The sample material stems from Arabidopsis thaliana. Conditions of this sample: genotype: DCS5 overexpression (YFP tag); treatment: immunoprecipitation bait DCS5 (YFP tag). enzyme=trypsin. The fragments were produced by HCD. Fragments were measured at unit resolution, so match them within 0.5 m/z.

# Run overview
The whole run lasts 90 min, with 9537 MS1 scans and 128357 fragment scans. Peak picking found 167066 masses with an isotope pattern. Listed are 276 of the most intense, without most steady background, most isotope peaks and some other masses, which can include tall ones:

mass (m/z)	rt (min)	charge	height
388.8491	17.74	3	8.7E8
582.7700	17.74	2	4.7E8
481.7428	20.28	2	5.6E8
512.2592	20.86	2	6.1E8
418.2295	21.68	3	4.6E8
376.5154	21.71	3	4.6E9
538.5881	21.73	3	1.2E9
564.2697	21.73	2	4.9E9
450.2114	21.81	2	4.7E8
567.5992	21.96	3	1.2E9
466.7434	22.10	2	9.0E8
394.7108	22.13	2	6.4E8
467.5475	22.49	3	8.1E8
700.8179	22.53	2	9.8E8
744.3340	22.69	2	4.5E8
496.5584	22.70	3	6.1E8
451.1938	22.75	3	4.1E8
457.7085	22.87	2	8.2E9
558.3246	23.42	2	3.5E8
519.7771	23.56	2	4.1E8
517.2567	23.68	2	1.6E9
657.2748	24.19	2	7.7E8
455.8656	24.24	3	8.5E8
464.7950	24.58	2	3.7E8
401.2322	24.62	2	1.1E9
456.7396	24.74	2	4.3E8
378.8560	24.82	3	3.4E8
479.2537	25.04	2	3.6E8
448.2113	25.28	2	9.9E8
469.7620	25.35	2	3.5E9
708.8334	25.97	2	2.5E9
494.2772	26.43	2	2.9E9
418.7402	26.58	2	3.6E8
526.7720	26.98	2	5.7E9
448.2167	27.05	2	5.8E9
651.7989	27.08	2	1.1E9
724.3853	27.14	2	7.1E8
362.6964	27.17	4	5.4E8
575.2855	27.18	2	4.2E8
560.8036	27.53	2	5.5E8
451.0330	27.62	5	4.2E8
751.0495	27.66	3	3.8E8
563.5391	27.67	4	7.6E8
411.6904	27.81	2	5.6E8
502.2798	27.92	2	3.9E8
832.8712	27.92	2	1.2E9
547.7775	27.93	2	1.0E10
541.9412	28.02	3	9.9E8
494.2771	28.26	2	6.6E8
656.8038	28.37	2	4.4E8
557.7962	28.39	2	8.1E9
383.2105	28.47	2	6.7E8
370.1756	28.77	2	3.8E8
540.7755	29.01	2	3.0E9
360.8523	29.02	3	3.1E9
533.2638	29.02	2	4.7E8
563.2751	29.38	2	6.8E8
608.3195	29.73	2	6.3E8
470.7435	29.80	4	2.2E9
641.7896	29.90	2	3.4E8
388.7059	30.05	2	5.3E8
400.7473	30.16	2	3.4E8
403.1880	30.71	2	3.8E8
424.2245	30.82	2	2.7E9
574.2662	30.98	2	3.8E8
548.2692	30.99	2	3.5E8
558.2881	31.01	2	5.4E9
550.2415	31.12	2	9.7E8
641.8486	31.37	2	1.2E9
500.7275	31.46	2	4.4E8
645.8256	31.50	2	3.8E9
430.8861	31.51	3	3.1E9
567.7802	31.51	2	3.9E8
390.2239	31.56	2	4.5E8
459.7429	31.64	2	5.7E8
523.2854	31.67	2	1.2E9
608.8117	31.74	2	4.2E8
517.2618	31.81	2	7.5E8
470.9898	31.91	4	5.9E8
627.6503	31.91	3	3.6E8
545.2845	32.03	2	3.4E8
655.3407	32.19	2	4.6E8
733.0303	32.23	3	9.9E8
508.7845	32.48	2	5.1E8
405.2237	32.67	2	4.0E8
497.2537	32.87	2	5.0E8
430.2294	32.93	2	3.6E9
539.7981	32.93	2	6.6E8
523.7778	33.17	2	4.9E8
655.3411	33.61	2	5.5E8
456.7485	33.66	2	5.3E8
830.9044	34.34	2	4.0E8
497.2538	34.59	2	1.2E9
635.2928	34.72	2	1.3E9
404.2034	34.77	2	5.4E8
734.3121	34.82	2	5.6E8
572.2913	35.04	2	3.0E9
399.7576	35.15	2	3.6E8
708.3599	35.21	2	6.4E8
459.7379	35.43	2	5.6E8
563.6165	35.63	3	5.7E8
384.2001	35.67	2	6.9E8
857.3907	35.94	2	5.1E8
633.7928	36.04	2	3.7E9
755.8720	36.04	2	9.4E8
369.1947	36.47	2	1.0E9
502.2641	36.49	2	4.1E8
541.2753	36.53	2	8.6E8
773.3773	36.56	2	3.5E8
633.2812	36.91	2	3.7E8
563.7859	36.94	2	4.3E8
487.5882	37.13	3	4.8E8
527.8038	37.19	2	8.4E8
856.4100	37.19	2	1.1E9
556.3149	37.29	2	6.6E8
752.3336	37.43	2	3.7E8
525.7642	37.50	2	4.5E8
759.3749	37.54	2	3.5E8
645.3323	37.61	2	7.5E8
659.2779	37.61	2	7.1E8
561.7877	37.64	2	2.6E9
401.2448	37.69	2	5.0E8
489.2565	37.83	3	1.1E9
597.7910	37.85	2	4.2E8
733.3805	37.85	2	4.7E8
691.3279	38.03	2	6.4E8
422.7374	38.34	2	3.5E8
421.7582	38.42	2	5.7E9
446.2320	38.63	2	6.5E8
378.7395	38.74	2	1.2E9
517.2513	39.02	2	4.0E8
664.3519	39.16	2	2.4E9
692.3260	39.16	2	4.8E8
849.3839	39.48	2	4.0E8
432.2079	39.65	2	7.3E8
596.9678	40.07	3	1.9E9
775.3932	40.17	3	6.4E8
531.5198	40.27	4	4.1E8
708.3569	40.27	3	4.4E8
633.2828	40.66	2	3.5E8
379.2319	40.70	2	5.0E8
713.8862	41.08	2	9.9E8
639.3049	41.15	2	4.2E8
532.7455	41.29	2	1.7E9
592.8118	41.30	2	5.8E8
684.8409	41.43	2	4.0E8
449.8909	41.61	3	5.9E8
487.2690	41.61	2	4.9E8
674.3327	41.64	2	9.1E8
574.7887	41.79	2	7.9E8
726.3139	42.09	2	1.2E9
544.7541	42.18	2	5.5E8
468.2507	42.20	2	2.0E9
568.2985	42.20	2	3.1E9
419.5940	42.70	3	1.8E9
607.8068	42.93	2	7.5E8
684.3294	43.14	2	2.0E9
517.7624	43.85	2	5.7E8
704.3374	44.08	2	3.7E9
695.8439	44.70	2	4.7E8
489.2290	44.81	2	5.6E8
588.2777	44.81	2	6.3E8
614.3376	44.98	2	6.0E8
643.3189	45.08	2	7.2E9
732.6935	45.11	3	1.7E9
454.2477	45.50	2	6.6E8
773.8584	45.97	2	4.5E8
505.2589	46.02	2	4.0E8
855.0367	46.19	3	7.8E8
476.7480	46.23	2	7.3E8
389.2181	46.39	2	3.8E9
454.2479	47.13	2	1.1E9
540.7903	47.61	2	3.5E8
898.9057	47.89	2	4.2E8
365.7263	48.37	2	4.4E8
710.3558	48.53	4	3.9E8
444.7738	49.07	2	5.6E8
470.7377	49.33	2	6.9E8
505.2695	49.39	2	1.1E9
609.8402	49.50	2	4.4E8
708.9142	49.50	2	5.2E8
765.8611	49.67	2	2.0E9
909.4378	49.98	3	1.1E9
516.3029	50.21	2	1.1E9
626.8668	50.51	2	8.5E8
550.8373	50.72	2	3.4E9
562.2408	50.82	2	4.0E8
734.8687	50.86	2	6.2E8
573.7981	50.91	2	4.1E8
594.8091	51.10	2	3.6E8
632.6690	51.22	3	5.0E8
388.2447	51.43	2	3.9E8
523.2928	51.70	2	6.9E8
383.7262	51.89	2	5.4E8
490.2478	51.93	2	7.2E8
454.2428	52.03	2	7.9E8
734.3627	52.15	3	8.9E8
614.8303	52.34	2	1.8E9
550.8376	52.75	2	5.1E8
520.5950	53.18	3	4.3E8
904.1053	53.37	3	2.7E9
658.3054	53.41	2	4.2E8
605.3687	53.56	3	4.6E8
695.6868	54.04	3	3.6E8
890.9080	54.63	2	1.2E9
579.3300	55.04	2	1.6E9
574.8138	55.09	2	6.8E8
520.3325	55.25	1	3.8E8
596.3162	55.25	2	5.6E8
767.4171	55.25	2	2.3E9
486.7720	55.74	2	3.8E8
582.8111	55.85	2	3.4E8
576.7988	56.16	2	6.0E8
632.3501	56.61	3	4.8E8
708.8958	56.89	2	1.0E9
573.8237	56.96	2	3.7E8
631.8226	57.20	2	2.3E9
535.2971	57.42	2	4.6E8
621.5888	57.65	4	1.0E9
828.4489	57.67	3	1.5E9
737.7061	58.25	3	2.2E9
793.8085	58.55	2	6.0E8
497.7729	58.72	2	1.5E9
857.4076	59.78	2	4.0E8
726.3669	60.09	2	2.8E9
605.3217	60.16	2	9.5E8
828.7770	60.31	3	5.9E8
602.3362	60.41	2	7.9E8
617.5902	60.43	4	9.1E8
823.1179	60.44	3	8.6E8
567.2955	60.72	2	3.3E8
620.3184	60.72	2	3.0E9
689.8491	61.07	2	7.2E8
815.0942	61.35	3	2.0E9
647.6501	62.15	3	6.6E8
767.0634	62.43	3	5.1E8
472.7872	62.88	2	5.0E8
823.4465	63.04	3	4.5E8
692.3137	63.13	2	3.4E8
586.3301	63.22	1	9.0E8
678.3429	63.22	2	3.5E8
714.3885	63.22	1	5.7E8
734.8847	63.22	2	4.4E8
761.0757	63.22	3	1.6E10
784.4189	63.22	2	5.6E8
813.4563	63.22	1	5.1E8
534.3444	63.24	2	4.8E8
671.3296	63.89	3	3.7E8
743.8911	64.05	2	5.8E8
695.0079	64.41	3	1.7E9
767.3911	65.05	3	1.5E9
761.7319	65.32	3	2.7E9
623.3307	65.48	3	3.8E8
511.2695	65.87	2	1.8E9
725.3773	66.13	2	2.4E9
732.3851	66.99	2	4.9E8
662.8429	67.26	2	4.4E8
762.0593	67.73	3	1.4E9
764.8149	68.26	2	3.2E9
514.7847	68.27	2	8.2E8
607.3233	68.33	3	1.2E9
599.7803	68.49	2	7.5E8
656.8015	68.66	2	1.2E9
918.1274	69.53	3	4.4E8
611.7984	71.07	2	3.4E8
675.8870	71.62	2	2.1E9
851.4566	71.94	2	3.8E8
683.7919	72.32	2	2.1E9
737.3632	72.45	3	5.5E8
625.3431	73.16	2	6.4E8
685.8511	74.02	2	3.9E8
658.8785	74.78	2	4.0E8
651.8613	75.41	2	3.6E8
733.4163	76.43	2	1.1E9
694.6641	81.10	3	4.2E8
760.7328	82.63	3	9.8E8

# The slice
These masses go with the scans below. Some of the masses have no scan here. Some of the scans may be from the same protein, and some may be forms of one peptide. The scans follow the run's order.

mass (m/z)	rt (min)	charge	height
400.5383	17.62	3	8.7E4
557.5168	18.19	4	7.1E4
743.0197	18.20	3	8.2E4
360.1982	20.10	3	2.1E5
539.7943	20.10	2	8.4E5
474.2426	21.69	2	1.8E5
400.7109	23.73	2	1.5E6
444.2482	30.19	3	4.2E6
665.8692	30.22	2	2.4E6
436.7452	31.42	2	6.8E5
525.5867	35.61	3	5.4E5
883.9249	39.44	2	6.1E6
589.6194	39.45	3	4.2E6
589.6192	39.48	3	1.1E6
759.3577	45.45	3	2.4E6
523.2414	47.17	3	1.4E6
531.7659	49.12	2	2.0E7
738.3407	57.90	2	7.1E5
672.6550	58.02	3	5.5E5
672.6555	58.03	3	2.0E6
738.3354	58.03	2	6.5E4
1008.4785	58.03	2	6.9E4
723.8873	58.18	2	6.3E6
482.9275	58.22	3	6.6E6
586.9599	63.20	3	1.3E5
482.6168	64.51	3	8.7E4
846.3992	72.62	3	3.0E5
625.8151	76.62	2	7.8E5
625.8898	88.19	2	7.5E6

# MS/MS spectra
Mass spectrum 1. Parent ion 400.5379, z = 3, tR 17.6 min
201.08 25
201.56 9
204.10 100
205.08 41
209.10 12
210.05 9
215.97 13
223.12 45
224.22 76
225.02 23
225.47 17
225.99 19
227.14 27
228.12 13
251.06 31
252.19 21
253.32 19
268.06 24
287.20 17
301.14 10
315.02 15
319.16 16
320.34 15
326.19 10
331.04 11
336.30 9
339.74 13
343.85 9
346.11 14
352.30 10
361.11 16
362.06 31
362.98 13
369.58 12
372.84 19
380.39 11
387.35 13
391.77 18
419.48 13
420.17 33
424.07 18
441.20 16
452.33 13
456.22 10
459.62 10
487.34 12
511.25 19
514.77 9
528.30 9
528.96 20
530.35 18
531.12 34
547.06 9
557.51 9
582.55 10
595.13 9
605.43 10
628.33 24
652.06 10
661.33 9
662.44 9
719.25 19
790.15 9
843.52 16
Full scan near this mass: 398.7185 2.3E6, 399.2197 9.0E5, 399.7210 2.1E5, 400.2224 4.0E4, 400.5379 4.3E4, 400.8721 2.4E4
Proposed sequence: not identified

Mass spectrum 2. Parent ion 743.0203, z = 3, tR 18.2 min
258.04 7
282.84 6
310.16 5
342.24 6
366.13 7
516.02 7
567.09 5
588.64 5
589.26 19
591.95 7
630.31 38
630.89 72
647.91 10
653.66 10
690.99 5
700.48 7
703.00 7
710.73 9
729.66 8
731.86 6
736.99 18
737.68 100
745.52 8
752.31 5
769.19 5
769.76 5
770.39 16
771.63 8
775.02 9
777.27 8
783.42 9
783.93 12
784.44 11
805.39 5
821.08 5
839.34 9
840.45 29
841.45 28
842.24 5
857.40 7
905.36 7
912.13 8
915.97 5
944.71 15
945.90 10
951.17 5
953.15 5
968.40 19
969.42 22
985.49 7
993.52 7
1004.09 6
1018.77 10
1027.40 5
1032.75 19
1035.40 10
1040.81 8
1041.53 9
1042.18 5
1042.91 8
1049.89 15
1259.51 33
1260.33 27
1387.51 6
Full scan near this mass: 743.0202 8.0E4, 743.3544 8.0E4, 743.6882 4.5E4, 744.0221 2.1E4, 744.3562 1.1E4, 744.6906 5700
Proposed sequence: KPNATQEAKPQEQDEEQEK
Certainty: 99%
Peak assignments: 777.27 y6, 905.36 y7, 1259.51 y10, 630.31 y10(2+), 1387.51 y11, 729.66 y12(2+), 944.71 y16(2+), 1049.89 y18(2+), 700.48 y18(3+), 769.19 b7, 840.45 b8, 968.40 b9, 783.42 b14(2+), 752.31 b7-NH3, 839.34 b15-NH3(2+) or b15-H2O(2+), 736.99 p-H2O(3+), 1260.33 y10+i

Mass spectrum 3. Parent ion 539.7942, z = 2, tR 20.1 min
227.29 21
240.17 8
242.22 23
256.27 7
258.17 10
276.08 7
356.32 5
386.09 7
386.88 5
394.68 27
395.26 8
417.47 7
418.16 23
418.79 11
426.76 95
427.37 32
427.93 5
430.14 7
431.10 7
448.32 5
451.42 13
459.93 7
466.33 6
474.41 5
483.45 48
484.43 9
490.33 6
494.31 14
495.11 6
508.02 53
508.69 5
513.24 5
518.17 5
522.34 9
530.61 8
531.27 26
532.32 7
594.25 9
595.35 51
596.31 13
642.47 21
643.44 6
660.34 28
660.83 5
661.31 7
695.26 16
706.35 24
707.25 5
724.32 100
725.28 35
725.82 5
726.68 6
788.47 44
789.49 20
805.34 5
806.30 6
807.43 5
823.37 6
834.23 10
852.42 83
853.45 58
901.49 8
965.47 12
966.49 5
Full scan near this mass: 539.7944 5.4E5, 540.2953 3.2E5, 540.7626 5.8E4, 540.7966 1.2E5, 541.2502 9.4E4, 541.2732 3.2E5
Proposed sequence: LLKETAM(+15.99)EK
Certainty: 99%
Peak assignments: 276.08 y2, 494.31 y4, 595.35 y5, 724.32 y6, 852.42 y7, 426.76 y7(2+), 965.47 y8, 483.45 y8(2+), 227.29 b2, 258.17 y2-H2O, 706.35 y6-H2O, 466.33 b4-H2O, 495.11 y4+i, 596.31 y5+i, 725.28 y6+i, 853.45 y7+i, 966.49 y8+i

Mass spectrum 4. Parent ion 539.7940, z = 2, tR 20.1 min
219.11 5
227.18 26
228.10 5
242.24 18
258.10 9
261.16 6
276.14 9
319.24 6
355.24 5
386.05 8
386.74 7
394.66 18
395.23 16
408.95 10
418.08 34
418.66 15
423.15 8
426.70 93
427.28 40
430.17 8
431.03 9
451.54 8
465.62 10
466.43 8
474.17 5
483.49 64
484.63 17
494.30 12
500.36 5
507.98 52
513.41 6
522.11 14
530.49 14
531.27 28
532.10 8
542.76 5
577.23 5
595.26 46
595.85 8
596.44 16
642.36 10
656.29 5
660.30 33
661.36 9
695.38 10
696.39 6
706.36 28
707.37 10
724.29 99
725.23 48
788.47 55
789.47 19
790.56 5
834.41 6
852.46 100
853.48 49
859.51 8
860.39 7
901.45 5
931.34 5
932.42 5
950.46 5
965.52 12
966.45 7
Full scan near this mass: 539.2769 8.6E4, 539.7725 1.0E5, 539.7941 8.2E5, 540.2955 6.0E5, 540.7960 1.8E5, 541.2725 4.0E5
The same precursor as scan 3 and at about the same time. The peaks in common include that scan's y2, y4, y5, y6, y7, y7(2+), y8 and y8(2+).
Proposed sequence: LLKETAM(+15.99)EK
Certainty: 99%
Peak assignments: 276.14 y2, 423.15 y3, 494.30 y4, 595.26 y5, 724.29 y6, 852.46 y7, 426.70 y7(2+), 965.52 y8, 483.49 y8(2+), 227.18 b2, 355.24 b3, 656.29 b6, 932.42 b8, 258.10 y2-H2O, 577.23 y5-H2O, 706.36 y6-H2O, 834.41 y7-H2O, 707.37 y6-H2O+i, 725.23 y6+i, 853.48 y7+i, 966.45 y8+i

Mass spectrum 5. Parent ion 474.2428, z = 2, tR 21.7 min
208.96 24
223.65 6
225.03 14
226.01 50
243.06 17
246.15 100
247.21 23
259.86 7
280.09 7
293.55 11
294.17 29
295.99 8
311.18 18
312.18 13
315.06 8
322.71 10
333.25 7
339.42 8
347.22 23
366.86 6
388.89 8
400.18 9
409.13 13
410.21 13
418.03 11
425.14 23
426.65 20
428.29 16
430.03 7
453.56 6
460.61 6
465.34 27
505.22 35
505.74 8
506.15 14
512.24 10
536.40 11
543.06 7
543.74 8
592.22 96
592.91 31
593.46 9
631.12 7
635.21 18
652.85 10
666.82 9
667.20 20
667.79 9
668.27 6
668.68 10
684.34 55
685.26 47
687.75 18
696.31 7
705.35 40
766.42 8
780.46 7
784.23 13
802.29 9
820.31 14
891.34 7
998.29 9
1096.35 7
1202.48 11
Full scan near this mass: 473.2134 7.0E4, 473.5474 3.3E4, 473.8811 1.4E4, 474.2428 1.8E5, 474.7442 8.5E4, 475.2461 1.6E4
Proposed sequence: QNISSGDVK
Certainty: 99%
Peak assignments: 246.15 y2, 505.22 y5, 592.22 y6, 705.35 y7, 410.21 y8(2+), 243.06 b2, 400.18 y4-H2O, 225.03 b2-H2O, 226.01 b2-NH3, 425.14 b4-H2O, 512.24 b5-H2O, 684.34 b7-H2O, 784.23 b8-NH3, 465.34 p-H2O(2+)

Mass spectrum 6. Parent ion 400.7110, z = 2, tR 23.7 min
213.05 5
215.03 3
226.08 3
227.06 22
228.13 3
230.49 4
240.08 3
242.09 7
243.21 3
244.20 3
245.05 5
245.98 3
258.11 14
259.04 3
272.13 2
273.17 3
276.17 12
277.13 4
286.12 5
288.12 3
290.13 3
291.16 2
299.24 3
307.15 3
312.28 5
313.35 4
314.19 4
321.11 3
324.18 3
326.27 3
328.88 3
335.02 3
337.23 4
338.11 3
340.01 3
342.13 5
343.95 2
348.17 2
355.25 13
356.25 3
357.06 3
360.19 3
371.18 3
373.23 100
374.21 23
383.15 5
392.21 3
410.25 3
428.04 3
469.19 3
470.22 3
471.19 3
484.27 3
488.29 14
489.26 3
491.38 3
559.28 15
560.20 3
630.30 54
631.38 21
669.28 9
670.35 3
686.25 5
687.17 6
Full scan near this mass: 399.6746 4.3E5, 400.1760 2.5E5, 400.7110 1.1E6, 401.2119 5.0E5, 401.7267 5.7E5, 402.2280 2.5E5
Proposed sequence: GLAADPEK
Certainty: 98%
Peak assignments: 276.17 y2, 373.23 y3, 488.29 y4, 559.28 y5, 630.30 y6, 242.09 b3, 258.11 y2-H2O, 355.25 y3-H2O, 470.22 y4-H2O, 410.25 b5-H2O, 374.21 y3+i, 489.26 y4+i, 560.20 y5+i, 631.38 y6+i

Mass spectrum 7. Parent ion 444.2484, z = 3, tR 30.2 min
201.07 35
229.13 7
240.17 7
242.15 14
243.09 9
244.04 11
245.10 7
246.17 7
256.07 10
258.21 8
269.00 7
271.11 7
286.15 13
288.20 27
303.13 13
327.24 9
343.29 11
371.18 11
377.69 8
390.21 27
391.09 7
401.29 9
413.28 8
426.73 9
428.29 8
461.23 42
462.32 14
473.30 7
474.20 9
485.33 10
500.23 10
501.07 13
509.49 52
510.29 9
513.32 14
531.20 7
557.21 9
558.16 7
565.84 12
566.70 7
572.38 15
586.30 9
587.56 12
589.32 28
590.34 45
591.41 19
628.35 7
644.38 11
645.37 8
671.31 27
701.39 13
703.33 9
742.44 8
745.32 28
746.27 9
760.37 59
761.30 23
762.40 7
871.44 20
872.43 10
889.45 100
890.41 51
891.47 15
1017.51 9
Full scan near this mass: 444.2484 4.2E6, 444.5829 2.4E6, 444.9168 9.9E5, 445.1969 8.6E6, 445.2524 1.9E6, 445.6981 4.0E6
Proposed sequence: TVIKEGLEASQR
Certainty: 99%
Peak assignments: 303.13 y2, 390.21 y3, 461.23 y4, 590.34 y5, 703.33 y6, 760.37 y7, 889.45 y8, 1017.51 y9, 509.49 y9(2+), 565.84 y10(2+), 377.69 y10(3+), 201.07 b2, 628.35 b6, 371.18 b7(2+), 343.29 y6-H2O(2+), 742.44 y7-H2O, 871.44 y8-H2O, 426.73 b8-H2O(2+), 391.09 y3+i, 462.32 y4+i, 591.41 y5+i, 761.30 y7+i, 872.43 y8-H2O+i, 890.41 y8+i

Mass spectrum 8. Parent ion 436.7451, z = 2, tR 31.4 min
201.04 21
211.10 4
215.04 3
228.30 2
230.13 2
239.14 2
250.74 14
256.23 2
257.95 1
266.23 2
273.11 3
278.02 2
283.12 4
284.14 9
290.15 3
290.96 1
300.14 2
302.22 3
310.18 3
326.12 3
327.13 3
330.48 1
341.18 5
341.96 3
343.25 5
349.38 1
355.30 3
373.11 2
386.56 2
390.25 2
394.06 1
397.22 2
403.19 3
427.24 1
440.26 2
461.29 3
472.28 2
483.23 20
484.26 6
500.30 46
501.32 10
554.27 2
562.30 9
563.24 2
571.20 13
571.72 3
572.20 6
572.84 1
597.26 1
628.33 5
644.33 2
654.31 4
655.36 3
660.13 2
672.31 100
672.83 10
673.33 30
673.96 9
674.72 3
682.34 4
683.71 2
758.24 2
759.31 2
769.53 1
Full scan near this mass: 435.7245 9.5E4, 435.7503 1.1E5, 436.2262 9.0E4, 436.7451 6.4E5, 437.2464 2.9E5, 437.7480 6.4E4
Proposed sequence: TVTAPLDR
Certainty: 99%
Peak assignments: 290.15 y2, 403.19 y3, 500.30 y4, 250.74 y4(2+), 571.20 y5, 672.31 y6, 201.04 b2, 302.22 b3, 273.11 y2-NH3, 483.23 y4-NH3, 554.27 y5-NH3, 654.31 y6-H2O, 284.14 b3-H2O, 355.30 b4-H2O, 484.26 y4-NH3+i, 501.32 y4+i

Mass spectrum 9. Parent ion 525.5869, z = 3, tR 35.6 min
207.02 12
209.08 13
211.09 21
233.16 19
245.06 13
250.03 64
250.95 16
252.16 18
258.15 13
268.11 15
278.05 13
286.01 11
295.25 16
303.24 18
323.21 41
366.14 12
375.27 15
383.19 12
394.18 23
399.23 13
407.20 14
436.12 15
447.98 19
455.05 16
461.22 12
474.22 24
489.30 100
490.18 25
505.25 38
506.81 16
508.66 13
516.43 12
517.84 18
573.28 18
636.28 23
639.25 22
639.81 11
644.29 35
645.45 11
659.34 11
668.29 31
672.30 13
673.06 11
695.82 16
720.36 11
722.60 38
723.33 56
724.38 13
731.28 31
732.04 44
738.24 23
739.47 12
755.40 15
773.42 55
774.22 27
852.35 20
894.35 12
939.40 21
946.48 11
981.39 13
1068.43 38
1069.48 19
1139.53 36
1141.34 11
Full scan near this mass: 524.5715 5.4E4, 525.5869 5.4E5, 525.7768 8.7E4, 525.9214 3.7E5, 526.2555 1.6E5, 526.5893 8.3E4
Proposed sequence: IAGGHASSGNSFWQR
Certainty: 99%
Peak assignments: 303.24 y2, 489.30 y3, 636.28 y4, 723.33 y5, 894.35 y7, 447.98 y7(2+), 981.39 y8, 1068.43 y9, 1139.53 y10, 639.25 y11(2+), 695.82 y13(2+), 731.28 y14(2+), 436.12 b5, 738.24 b9, 852.35 b10, 939.40 b11, 461.22 b11-H2O(2+), 245.06 y3(2+) or b6-H2O(2+), 490.18 y3+i, 724.38 y5+i, 1069.48 y9+i

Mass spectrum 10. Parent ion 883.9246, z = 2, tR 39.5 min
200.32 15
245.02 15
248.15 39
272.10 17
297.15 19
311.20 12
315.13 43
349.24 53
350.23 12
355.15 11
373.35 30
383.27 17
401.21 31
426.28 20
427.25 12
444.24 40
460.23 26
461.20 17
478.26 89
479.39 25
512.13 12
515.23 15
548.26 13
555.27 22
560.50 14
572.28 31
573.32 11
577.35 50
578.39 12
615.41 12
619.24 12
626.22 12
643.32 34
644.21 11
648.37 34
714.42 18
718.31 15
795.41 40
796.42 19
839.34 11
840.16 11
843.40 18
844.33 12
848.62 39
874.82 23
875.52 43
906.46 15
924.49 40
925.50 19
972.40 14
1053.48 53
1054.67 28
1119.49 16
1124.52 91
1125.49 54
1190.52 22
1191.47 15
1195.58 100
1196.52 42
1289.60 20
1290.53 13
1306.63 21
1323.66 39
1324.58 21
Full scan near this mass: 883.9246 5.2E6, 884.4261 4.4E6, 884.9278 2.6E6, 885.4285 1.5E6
Proposed sequence: AKDEQAAEEFAVETTK
Certainty: 99%
Peak assignments: 248.15 y2, 349.24 y3, 478.26 y4, 577.35 y5, 648.37 y6, 795.41 y7, 924.49 y8, 1053.48 y9, 1124.52 y10, 1195.58 y11, 1323.66 y12, 848.62 y15(2+), 315.13 b3, 444.24 b4, 572.28 b5, 643.32 b6, 714.42 b7, 843.40 b8, 972.40 b9, 1119.49 b10, 1190.52 b11, 1289.60 b12, 460.23 y4-H2O, 906.46 y8-H2O, 1306.63 y12-NH3, 297.15 b3-H2O, 426.28 b4-H2O, 555.27 b5-NH3, 626.22 b6-NH3, 615.41 a6, 874.82 p-H2O(2+), 350.23 y3+i, 479.39 y4+i, 573.32 b5+i, 578.39 y5+i, 644.21 b6+i, 796.42 y7+i, 844.33 b8+i, 925.50 y8+i, 1054.67 y9+i, 1125.49 y10+i, 1191.47 b11+i, 1196.52 y11+i, 1290.53 b12+i, 1324.58 y12+i

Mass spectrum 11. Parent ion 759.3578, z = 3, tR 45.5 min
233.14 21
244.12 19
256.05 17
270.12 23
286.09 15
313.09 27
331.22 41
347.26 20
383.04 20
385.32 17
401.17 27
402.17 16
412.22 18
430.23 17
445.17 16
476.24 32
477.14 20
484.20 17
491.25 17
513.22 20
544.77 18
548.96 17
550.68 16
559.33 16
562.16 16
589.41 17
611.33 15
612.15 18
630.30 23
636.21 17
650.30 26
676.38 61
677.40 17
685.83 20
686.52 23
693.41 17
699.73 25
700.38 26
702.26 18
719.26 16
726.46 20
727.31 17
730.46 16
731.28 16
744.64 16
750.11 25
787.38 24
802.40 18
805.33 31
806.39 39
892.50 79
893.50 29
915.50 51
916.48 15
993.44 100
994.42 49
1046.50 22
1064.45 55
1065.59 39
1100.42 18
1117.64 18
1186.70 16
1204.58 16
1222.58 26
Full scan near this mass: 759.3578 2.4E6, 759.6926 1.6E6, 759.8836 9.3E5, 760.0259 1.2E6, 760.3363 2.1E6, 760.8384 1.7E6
Proposed sequence: SSSSVTSTTSESAATSESIESLK
Certainty: 99%
Peak assignments: 347.26 y3, 476.24 y4, 589.41 y5, 676.38 y6, 805.33 y7, 892.50 y8, 993.44 y9, 1064.45 y10, 1222.58 y12, 636.21 b7, 787.38 y7-H2O, 1046.50 y10-H2O, 1204.58 y12-H2O, 719.26 b8-H2O, 562.16 b12-H2O(2+), 677.40 y6+i, 893.50 y8+i, 994.42 y9+i

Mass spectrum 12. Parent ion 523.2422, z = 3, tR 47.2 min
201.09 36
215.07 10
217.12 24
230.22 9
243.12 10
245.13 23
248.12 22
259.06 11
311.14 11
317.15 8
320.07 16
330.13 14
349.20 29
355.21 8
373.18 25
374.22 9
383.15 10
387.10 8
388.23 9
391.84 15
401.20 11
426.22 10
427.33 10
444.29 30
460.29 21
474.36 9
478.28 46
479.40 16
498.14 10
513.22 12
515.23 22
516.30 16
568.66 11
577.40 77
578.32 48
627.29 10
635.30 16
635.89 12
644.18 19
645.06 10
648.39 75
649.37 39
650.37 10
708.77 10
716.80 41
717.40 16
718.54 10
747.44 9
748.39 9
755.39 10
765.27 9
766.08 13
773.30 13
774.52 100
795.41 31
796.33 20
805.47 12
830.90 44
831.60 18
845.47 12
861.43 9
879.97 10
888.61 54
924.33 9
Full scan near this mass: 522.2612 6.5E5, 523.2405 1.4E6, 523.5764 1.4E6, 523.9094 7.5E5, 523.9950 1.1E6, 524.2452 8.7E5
Compared with scan 10, the neutral mass is about 199.13 Da lighter. Recurring here: scan 10's y2, y3, y4, y5, y6 and y7. Shifted by that mass: that scan's b4 to 245.13 (b2 here), b5 to 373.18 (b3 here), b6 to 444.29 (b4 here), b7 to 515.23 (b5 here), b8 to 644.18 (b6 here).
Proposed sequence: DEQAAEEFAVETTK
Certainty: 99%
Peak assignments: 248.12 y2, 349.20 y3, 478.28 y4, 577.40 y5, 648.39 y6, 795.41 y7, 245.13 b2, 373.18 b3, 444.29 b4, 515.23 b5, 644.18 b6, 773.30 b7, 387.10 b7(2+), 230.22 y2-H2O, 460.29 y4-H2O, 426.22 b4-H2O, 627.29 b6-NH3, 217.12 a2, 479.40 y4+i, 645.06 b6+i, 649.37 y6+i, 796.33 y7+i

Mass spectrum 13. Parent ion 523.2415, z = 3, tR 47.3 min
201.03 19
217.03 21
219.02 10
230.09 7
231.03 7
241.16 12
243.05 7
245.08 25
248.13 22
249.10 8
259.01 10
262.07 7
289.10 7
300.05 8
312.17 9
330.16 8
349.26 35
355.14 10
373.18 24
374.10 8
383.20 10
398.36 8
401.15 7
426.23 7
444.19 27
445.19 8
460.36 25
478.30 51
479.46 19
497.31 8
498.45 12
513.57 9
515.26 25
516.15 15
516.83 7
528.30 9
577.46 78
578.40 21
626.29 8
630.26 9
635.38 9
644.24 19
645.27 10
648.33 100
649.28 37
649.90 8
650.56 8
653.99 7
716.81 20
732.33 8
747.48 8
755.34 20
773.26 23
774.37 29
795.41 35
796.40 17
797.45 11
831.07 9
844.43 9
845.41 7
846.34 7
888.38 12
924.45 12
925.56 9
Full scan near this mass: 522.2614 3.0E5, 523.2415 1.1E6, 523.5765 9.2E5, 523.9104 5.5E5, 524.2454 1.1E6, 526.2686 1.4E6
The same precursor as scan 12 and at about the same time. The peaks in common include scan 12's b6, b7, y2, y3, y4, y5, y6 and y7.
Proposed sequence: DEQAAEEFAVETTK
Certainty: 99%
Peak assignments: 248.13 y2, 349.26 y3, 478.30 y4, 577.46 y5, 289.10 y5(2+), 648.33 y6, 795.41 y7, 398.36 y7(2+), 924.45 y8, 245.08 b2, 373.18 b3, 444.19 b4, 515.26 b5, 644.24 b6, 773.26 b7, 230.09 y2-H2O, 355.14 b3-H2O, 426.23 b4-H2O, 497.31 b5-H2O, 626.29 b6-H2O, 755.34 b7-H2O, 217.03 a2, 374.10 b3+i, 445.19 b4+i, 479.46 y4+i, 578.40 y5+i, 645.27 b6+i, 649.28 y6+i, 796.40 y7+i

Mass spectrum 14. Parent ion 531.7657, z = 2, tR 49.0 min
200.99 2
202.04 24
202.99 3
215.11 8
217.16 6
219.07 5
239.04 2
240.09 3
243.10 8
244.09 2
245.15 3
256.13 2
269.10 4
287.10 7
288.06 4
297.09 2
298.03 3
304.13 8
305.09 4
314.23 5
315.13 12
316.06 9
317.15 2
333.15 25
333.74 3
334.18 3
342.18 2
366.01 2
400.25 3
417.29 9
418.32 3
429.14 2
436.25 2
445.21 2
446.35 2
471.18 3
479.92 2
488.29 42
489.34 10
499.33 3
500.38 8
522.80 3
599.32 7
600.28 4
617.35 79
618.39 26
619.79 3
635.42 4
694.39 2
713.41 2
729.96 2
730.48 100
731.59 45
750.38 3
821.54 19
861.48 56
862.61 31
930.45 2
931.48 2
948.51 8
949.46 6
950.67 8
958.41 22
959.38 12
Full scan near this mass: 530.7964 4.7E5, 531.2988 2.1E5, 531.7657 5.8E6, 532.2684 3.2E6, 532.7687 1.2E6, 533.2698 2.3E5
Proposed sequence: NSMLEAIER
Certainty: 99%
Peak assignments: 304.13 y2, 417.29 y3, 488.29 y4, 617.35 y5, 730.48 y6, 861.48 y7, 948.51 y8, 202.04 b2, 333.15 b3, 287.10 y2-NH3, 400.25 y3-NH3, 471.18 y4-NH3, 599.32 y5-H2O, 930.45 y8-H2O, 315.13 b3-H2O, 522.80 p-H2O(2+), 489.34 y4+i, 618.39 y5+i, 731.59 y6+i, 862.61 y7+i, 949.46 y8+i

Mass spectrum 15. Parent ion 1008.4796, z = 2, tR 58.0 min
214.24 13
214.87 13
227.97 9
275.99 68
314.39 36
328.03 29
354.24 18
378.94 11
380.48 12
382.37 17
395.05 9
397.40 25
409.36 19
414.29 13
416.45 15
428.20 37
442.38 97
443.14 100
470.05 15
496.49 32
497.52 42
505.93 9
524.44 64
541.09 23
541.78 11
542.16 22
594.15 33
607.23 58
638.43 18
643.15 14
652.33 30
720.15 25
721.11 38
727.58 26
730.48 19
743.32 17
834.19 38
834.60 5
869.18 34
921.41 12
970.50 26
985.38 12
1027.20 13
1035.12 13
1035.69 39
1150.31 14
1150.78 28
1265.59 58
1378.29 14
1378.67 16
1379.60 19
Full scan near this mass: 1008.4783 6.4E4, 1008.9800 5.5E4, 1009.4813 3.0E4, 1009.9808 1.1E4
Proposed sequence: VDLNVPLDDNSNITDDTR
Certainty: 99%
Peak assignments: 275.99 y2, 505.93 y4, 607.23 y5, 720.15 y6, 834.19 y7, 921.41 y8, 1035.69 y9, 1150.31 y10, 1265.59 y11, 1378.67 y12, 214.87 b2, 328.03 b3, 442.38 b4, 541.09 b5, 638.43 b6, 414.29 a4

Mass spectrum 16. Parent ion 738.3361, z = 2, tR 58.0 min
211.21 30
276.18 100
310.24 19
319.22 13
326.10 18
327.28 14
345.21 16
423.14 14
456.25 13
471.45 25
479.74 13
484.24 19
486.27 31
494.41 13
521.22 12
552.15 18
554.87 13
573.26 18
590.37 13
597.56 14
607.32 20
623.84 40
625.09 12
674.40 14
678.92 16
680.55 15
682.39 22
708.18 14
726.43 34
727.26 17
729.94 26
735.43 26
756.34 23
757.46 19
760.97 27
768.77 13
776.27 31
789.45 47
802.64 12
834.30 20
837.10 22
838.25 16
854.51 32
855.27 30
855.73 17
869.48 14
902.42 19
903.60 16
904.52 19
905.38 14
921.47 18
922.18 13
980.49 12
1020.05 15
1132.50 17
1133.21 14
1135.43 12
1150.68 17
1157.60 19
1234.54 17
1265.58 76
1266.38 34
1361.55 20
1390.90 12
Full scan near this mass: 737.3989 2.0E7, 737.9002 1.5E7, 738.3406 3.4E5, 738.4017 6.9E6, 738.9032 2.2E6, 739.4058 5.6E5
Relative to scan 15, this peptide measures about 540.29 Da lighter. Shared peaks include that scan's y2, y5, y7, y8, y10 and y11.
Proposed sequence: PLDDNSNITDDTR
Certainty: 98%
Peak assignments: 276.18 y2, 607.32 y5, 834.30 y7, 921.47 y8, 1150.68 y10, 1265.58 y11, 211.21 b2, 326.10 b3, 756.34 b7, 869.48 b8, 1132.50 y10-H2O, 423.14 b4-H2O

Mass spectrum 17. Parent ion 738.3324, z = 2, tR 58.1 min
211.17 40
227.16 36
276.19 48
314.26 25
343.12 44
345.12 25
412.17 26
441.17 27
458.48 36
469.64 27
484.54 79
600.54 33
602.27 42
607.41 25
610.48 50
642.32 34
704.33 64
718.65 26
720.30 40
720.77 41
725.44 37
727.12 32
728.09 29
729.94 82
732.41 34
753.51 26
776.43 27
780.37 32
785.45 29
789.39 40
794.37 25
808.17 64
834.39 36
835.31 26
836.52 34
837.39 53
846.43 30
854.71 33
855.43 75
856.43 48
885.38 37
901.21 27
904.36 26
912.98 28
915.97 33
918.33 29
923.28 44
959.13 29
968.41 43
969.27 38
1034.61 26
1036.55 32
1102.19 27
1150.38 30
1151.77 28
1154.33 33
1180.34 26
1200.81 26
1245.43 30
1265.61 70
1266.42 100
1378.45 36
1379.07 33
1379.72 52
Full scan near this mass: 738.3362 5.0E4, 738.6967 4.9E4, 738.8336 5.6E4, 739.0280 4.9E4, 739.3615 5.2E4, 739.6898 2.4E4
Same precursor as scan 16 and at about the same time. The peaks in common include scan 16's b2, y2, y5, y7, y10 and y11.
Proposed sequence: PLDDNSNITDDTR
Certainty: 99%
Peak assignments: 276.19 y2, 607.41 y5, 720.30 y6, 834.39 y7, 1150.38 y10, 1265.61 y11, 1378.45 y12, 211.17 b2, 441.17 b4, 642.32 b6, 904.36 y8-NH3

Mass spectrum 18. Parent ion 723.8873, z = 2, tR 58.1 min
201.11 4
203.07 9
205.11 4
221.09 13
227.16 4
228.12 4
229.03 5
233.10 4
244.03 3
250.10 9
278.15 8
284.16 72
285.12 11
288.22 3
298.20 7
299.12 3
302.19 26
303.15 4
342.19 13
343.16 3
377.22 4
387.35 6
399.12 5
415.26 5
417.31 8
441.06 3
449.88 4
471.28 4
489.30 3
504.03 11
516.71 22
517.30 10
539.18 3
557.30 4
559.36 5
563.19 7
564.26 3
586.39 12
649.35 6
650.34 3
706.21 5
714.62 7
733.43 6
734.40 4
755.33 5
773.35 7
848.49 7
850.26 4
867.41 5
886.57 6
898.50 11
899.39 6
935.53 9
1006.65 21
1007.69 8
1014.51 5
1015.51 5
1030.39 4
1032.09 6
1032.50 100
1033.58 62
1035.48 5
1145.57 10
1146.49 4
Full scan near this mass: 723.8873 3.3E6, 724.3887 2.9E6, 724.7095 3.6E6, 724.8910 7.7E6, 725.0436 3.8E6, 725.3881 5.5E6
Proposed sequence: STLLPSDGLSSELK
Certainty: 90%
Peak assignments: 563.19 y5, 733.43 y7, 848.49 y8, 935.53 y9, 1032.50 y10, 516.71 y10(2+), 1145.57 y11, 302.19 b3, 415.26 b4, 1014.51 y10-H2O, 284.16 b3-H2O, 387.35 a4, 564.26 y5+i, 1033.58 y10+i, 1146.49 y11+i

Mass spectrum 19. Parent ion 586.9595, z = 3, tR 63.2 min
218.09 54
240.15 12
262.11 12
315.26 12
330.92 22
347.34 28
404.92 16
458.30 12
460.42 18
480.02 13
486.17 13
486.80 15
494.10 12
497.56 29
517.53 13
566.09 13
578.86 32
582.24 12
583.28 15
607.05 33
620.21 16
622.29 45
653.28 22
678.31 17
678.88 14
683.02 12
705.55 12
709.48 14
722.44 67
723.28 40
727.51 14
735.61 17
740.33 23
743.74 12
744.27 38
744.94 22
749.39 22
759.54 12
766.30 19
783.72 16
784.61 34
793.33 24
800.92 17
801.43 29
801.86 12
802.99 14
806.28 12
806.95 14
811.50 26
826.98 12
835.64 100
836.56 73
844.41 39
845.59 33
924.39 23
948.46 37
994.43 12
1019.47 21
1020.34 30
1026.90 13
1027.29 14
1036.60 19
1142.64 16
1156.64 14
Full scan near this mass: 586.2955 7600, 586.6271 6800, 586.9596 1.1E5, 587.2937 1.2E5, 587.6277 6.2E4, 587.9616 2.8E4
Proposed sequence: ASNDQSHAILDFIEAK
Certainty: 99%
Peak assignments: 218.09 y2, 347.34 y3, 460.42 y4, 722.44 y6, 835.64 y7, 948.46 y8, 1156.64 y10, 578.86 y10(2+), 622.29 y11(2+), 744.27 y13(2+), 800.92 y14(2+), 844.41 y15(2+), 740.33 b7, 811.50 b8, 924.39 b9, 806.95 b15(2+), 1019.47 y9 or b10-H2O, 723.28 y6+i

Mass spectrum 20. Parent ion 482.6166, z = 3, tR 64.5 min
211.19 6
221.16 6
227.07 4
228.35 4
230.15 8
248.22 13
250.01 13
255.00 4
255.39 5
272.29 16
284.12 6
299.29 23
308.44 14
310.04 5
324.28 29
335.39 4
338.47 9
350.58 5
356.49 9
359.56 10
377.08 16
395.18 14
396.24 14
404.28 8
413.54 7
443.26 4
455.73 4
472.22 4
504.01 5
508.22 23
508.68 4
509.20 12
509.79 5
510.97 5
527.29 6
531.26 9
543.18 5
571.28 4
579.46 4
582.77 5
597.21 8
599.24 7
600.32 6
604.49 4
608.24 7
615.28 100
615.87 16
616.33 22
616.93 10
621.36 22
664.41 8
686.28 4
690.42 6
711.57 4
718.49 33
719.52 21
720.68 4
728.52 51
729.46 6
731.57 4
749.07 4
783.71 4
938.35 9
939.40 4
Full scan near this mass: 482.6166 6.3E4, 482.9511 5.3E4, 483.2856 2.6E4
Proposed sequence: TLREDLPLLFTK
Certainty: 99%
Peak assignments: 248.22 y2, 395.18 y3, 508.22 y4, 621.36 y5, 718.49 y6, 359.56 y6(2+), 615.28 b5, 308.44 b5(2+), 728.52 b6, 938.35 b8, 230.15 y2-H2O, 729.46 b6+i, 939.40 b8+i

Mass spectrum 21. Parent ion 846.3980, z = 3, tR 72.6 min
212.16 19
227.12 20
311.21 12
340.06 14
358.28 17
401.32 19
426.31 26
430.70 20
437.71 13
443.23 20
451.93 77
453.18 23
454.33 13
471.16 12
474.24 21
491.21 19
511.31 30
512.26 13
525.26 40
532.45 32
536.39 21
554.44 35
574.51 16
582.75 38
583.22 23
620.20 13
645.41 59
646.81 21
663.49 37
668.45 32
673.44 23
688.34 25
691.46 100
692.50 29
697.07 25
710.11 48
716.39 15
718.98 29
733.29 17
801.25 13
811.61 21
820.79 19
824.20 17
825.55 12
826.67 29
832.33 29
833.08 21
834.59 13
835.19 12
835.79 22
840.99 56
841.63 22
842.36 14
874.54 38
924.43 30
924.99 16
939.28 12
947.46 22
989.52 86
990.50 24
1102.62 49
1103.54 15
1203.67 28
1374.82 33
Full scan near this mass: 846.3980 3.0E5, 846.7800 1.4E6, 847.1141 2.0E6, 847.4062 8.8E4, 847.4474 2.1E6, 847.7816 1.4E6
Proposed sequence: no peptide assigned

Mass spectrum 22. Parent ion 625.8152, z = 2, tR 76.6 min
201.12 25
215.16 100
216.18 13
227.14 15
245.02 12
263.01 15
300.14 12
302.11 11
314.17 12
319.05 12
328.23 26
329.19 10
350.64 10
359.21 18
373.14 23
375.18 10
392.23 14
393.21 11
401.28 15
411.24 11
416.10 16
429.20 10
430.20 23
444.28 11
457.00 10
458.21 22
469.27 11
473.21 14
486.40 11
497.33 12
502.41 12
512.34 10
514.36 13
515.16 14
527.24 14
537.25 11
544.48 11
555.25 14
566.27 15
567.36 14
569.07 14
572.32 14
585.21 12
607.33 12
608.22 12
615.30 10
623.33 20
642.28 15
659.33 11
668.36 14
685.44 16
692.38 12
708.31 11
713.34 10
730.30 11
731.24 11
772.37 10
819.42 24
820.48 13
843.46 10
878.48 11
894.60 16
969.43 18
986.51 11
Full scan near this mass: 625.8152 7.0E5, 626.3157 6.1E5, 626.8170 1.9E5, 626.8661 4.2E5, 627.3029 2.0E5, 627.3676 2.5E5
Proposed sequence: TIIWNGPM(+15.99)GVF
Certainty: 99%
Peak assignments: 469.27 y4, 566.27 y5, 623.33 y6, 215.16 b2, 328.23 b3, 514.36 b4, 685.44 b6, 986.51 b9, 668.36 b6-NH3, 969.43 b9-NH3, 486.40 a4

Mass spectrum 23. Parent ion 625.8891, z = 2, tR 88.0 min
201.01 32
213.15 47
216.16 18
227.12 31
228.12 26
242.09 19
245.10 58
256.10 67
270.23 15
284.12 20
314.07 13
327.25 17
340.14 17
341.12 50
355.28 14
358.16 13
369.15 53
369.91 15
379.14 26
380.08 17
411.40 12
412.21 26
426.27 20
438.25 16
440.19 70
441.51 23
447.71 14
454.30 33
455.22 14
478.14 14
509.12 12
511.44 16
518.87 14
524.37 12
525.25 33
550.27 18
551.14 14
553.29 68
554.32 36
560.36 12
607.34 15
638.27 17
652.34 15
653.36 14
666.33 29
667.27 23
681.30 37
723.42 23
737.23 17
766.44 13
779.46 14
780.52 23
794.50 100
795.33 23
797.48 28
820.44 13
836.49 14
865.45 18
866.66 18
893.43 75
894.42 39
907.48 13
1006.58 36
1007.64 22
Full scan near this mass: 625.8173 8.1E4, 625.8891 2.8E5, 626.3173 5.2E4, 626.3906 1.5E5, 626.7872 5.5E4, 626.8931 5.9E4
Proposed sequence: LVAGLPEGGVLLL
Certainty: 99%
Peak assignments: 245.10 y2, 358.16 y3, 797.48 y8, 213.15 b2, 284.12 b3, 341.12 b4, 454.30 b5, 794.50 b9, 893.43 b10, 1006.58 b11, 227.12 y2-H2O, 779.46 y8-H2O, 256.10 a3, 426.27 a5, 766.44 a9, 455.22 b5+i, 795.33 b9+i, 894.42 b10+i, 1007.64 b11+i

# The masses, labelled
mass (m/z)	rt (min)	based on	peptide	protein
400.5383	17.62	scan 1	unassigned	-
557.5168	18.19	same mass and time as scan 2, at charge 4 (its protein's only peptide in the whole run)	KPNATQEAKPQEQDEEQEK	GONST3 (rests on one peptide)
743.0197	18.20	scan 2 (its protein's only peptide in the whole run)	KPNATQEAKPQEQDEEQEK	GONST3 (rests on one peptide)
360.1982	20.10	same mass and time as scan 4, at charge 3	LLKETAM(+15.99)EK	NAI2
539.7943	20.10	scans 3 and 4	LLKETAM(+15.99)EK	NAI2
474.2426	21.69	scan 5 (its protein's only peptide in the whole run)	QNISSGDVK	Uncharacterized protein (A0A654EJT2) (rests on one peptide)
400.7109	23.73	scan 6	GLAADPEK	LHCB4.1 (or a close relative)
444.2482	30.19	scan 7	TVIKEGLEASQR	NAI2
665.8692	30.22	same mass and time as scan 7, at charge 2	TVIKEGLEASQR	NAI2
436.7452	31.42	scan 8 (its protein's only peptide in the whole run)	TVTAPLDR	EAAC (rests on one peptide)
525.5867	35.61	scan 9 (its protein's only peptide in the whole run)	IAGGHASSGNSFWQR	AERO2 (rests on one peptide)
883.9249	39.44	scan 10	AKDEQAAEEFAVETTK	NAI2
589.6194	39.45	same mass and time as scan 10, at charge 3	AKDEQAAEEFAVETTK	NAI2
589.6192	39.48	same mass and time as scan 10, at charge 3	AKDEQAAEEFAVETTK	NAI2
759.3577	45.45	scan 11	SSSSVTSTTSESAATSESIESLK	NAI2
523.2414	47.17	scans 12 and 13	DEQAAEEFAVETTK	NAI2
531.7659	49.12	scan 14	NSMLEAIER	NAI2
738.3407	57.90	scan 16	PLDDNSNITDDTR	PGK3
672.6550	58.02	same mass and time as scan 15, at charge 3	VDLNVPLDDNSNITDDTR	PGK3
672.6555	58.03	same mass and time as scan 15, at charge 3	VDLNVPLDDNSNITDDTR	PGK3
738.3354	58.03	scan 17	PLDDNSNITDDTR	PGK3
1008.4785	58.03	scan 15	VDLNVPLDDNSNITDDTR	PGK3
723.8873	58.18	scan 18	STLLPSDGLSSELK	INVE
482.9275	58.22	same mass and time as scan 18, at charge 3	STLLPSDGLSSELK	INVE
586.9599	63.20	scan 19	ASNDQSHAILDFIEAK	INVE
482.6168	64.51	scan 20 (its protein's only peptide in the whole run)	TLREDLPLLFTK	hypothetical protein (A0A654ES10) (rests on one peptide)
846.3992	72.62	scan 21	unassigned	-
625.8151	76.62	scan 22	TIIWNGPM(+15.99)GVF	PGK3
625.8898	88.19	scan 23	LVAGLPEGGVLLL	PGK3

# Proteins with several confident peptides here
- Scans 3, 4, 7, 10, 11, 12, 13 and 14: 6 peptides of TSA1-like protein (NAI2, Q9LSB4). These scans cover residues 379-387, 569-591, 640-651, 661-669 and 743-758 of its 772 residues.
- Scans 15, 16, 17, 22 and 23: 4 peptides of Phosphoglycerate kinase 3, cytosolic (PGK3, Q9SAJ4). These scans cover residues 24-41, 106-118 and 317-327 of its 401 residues.
- Scans 18 and 19: 2 peptides of Alkaline/neutral invertase E, chloroplastic (INVE, Q9FK88). These scans cover residues 90-103 and 445-460 of its 617 residues.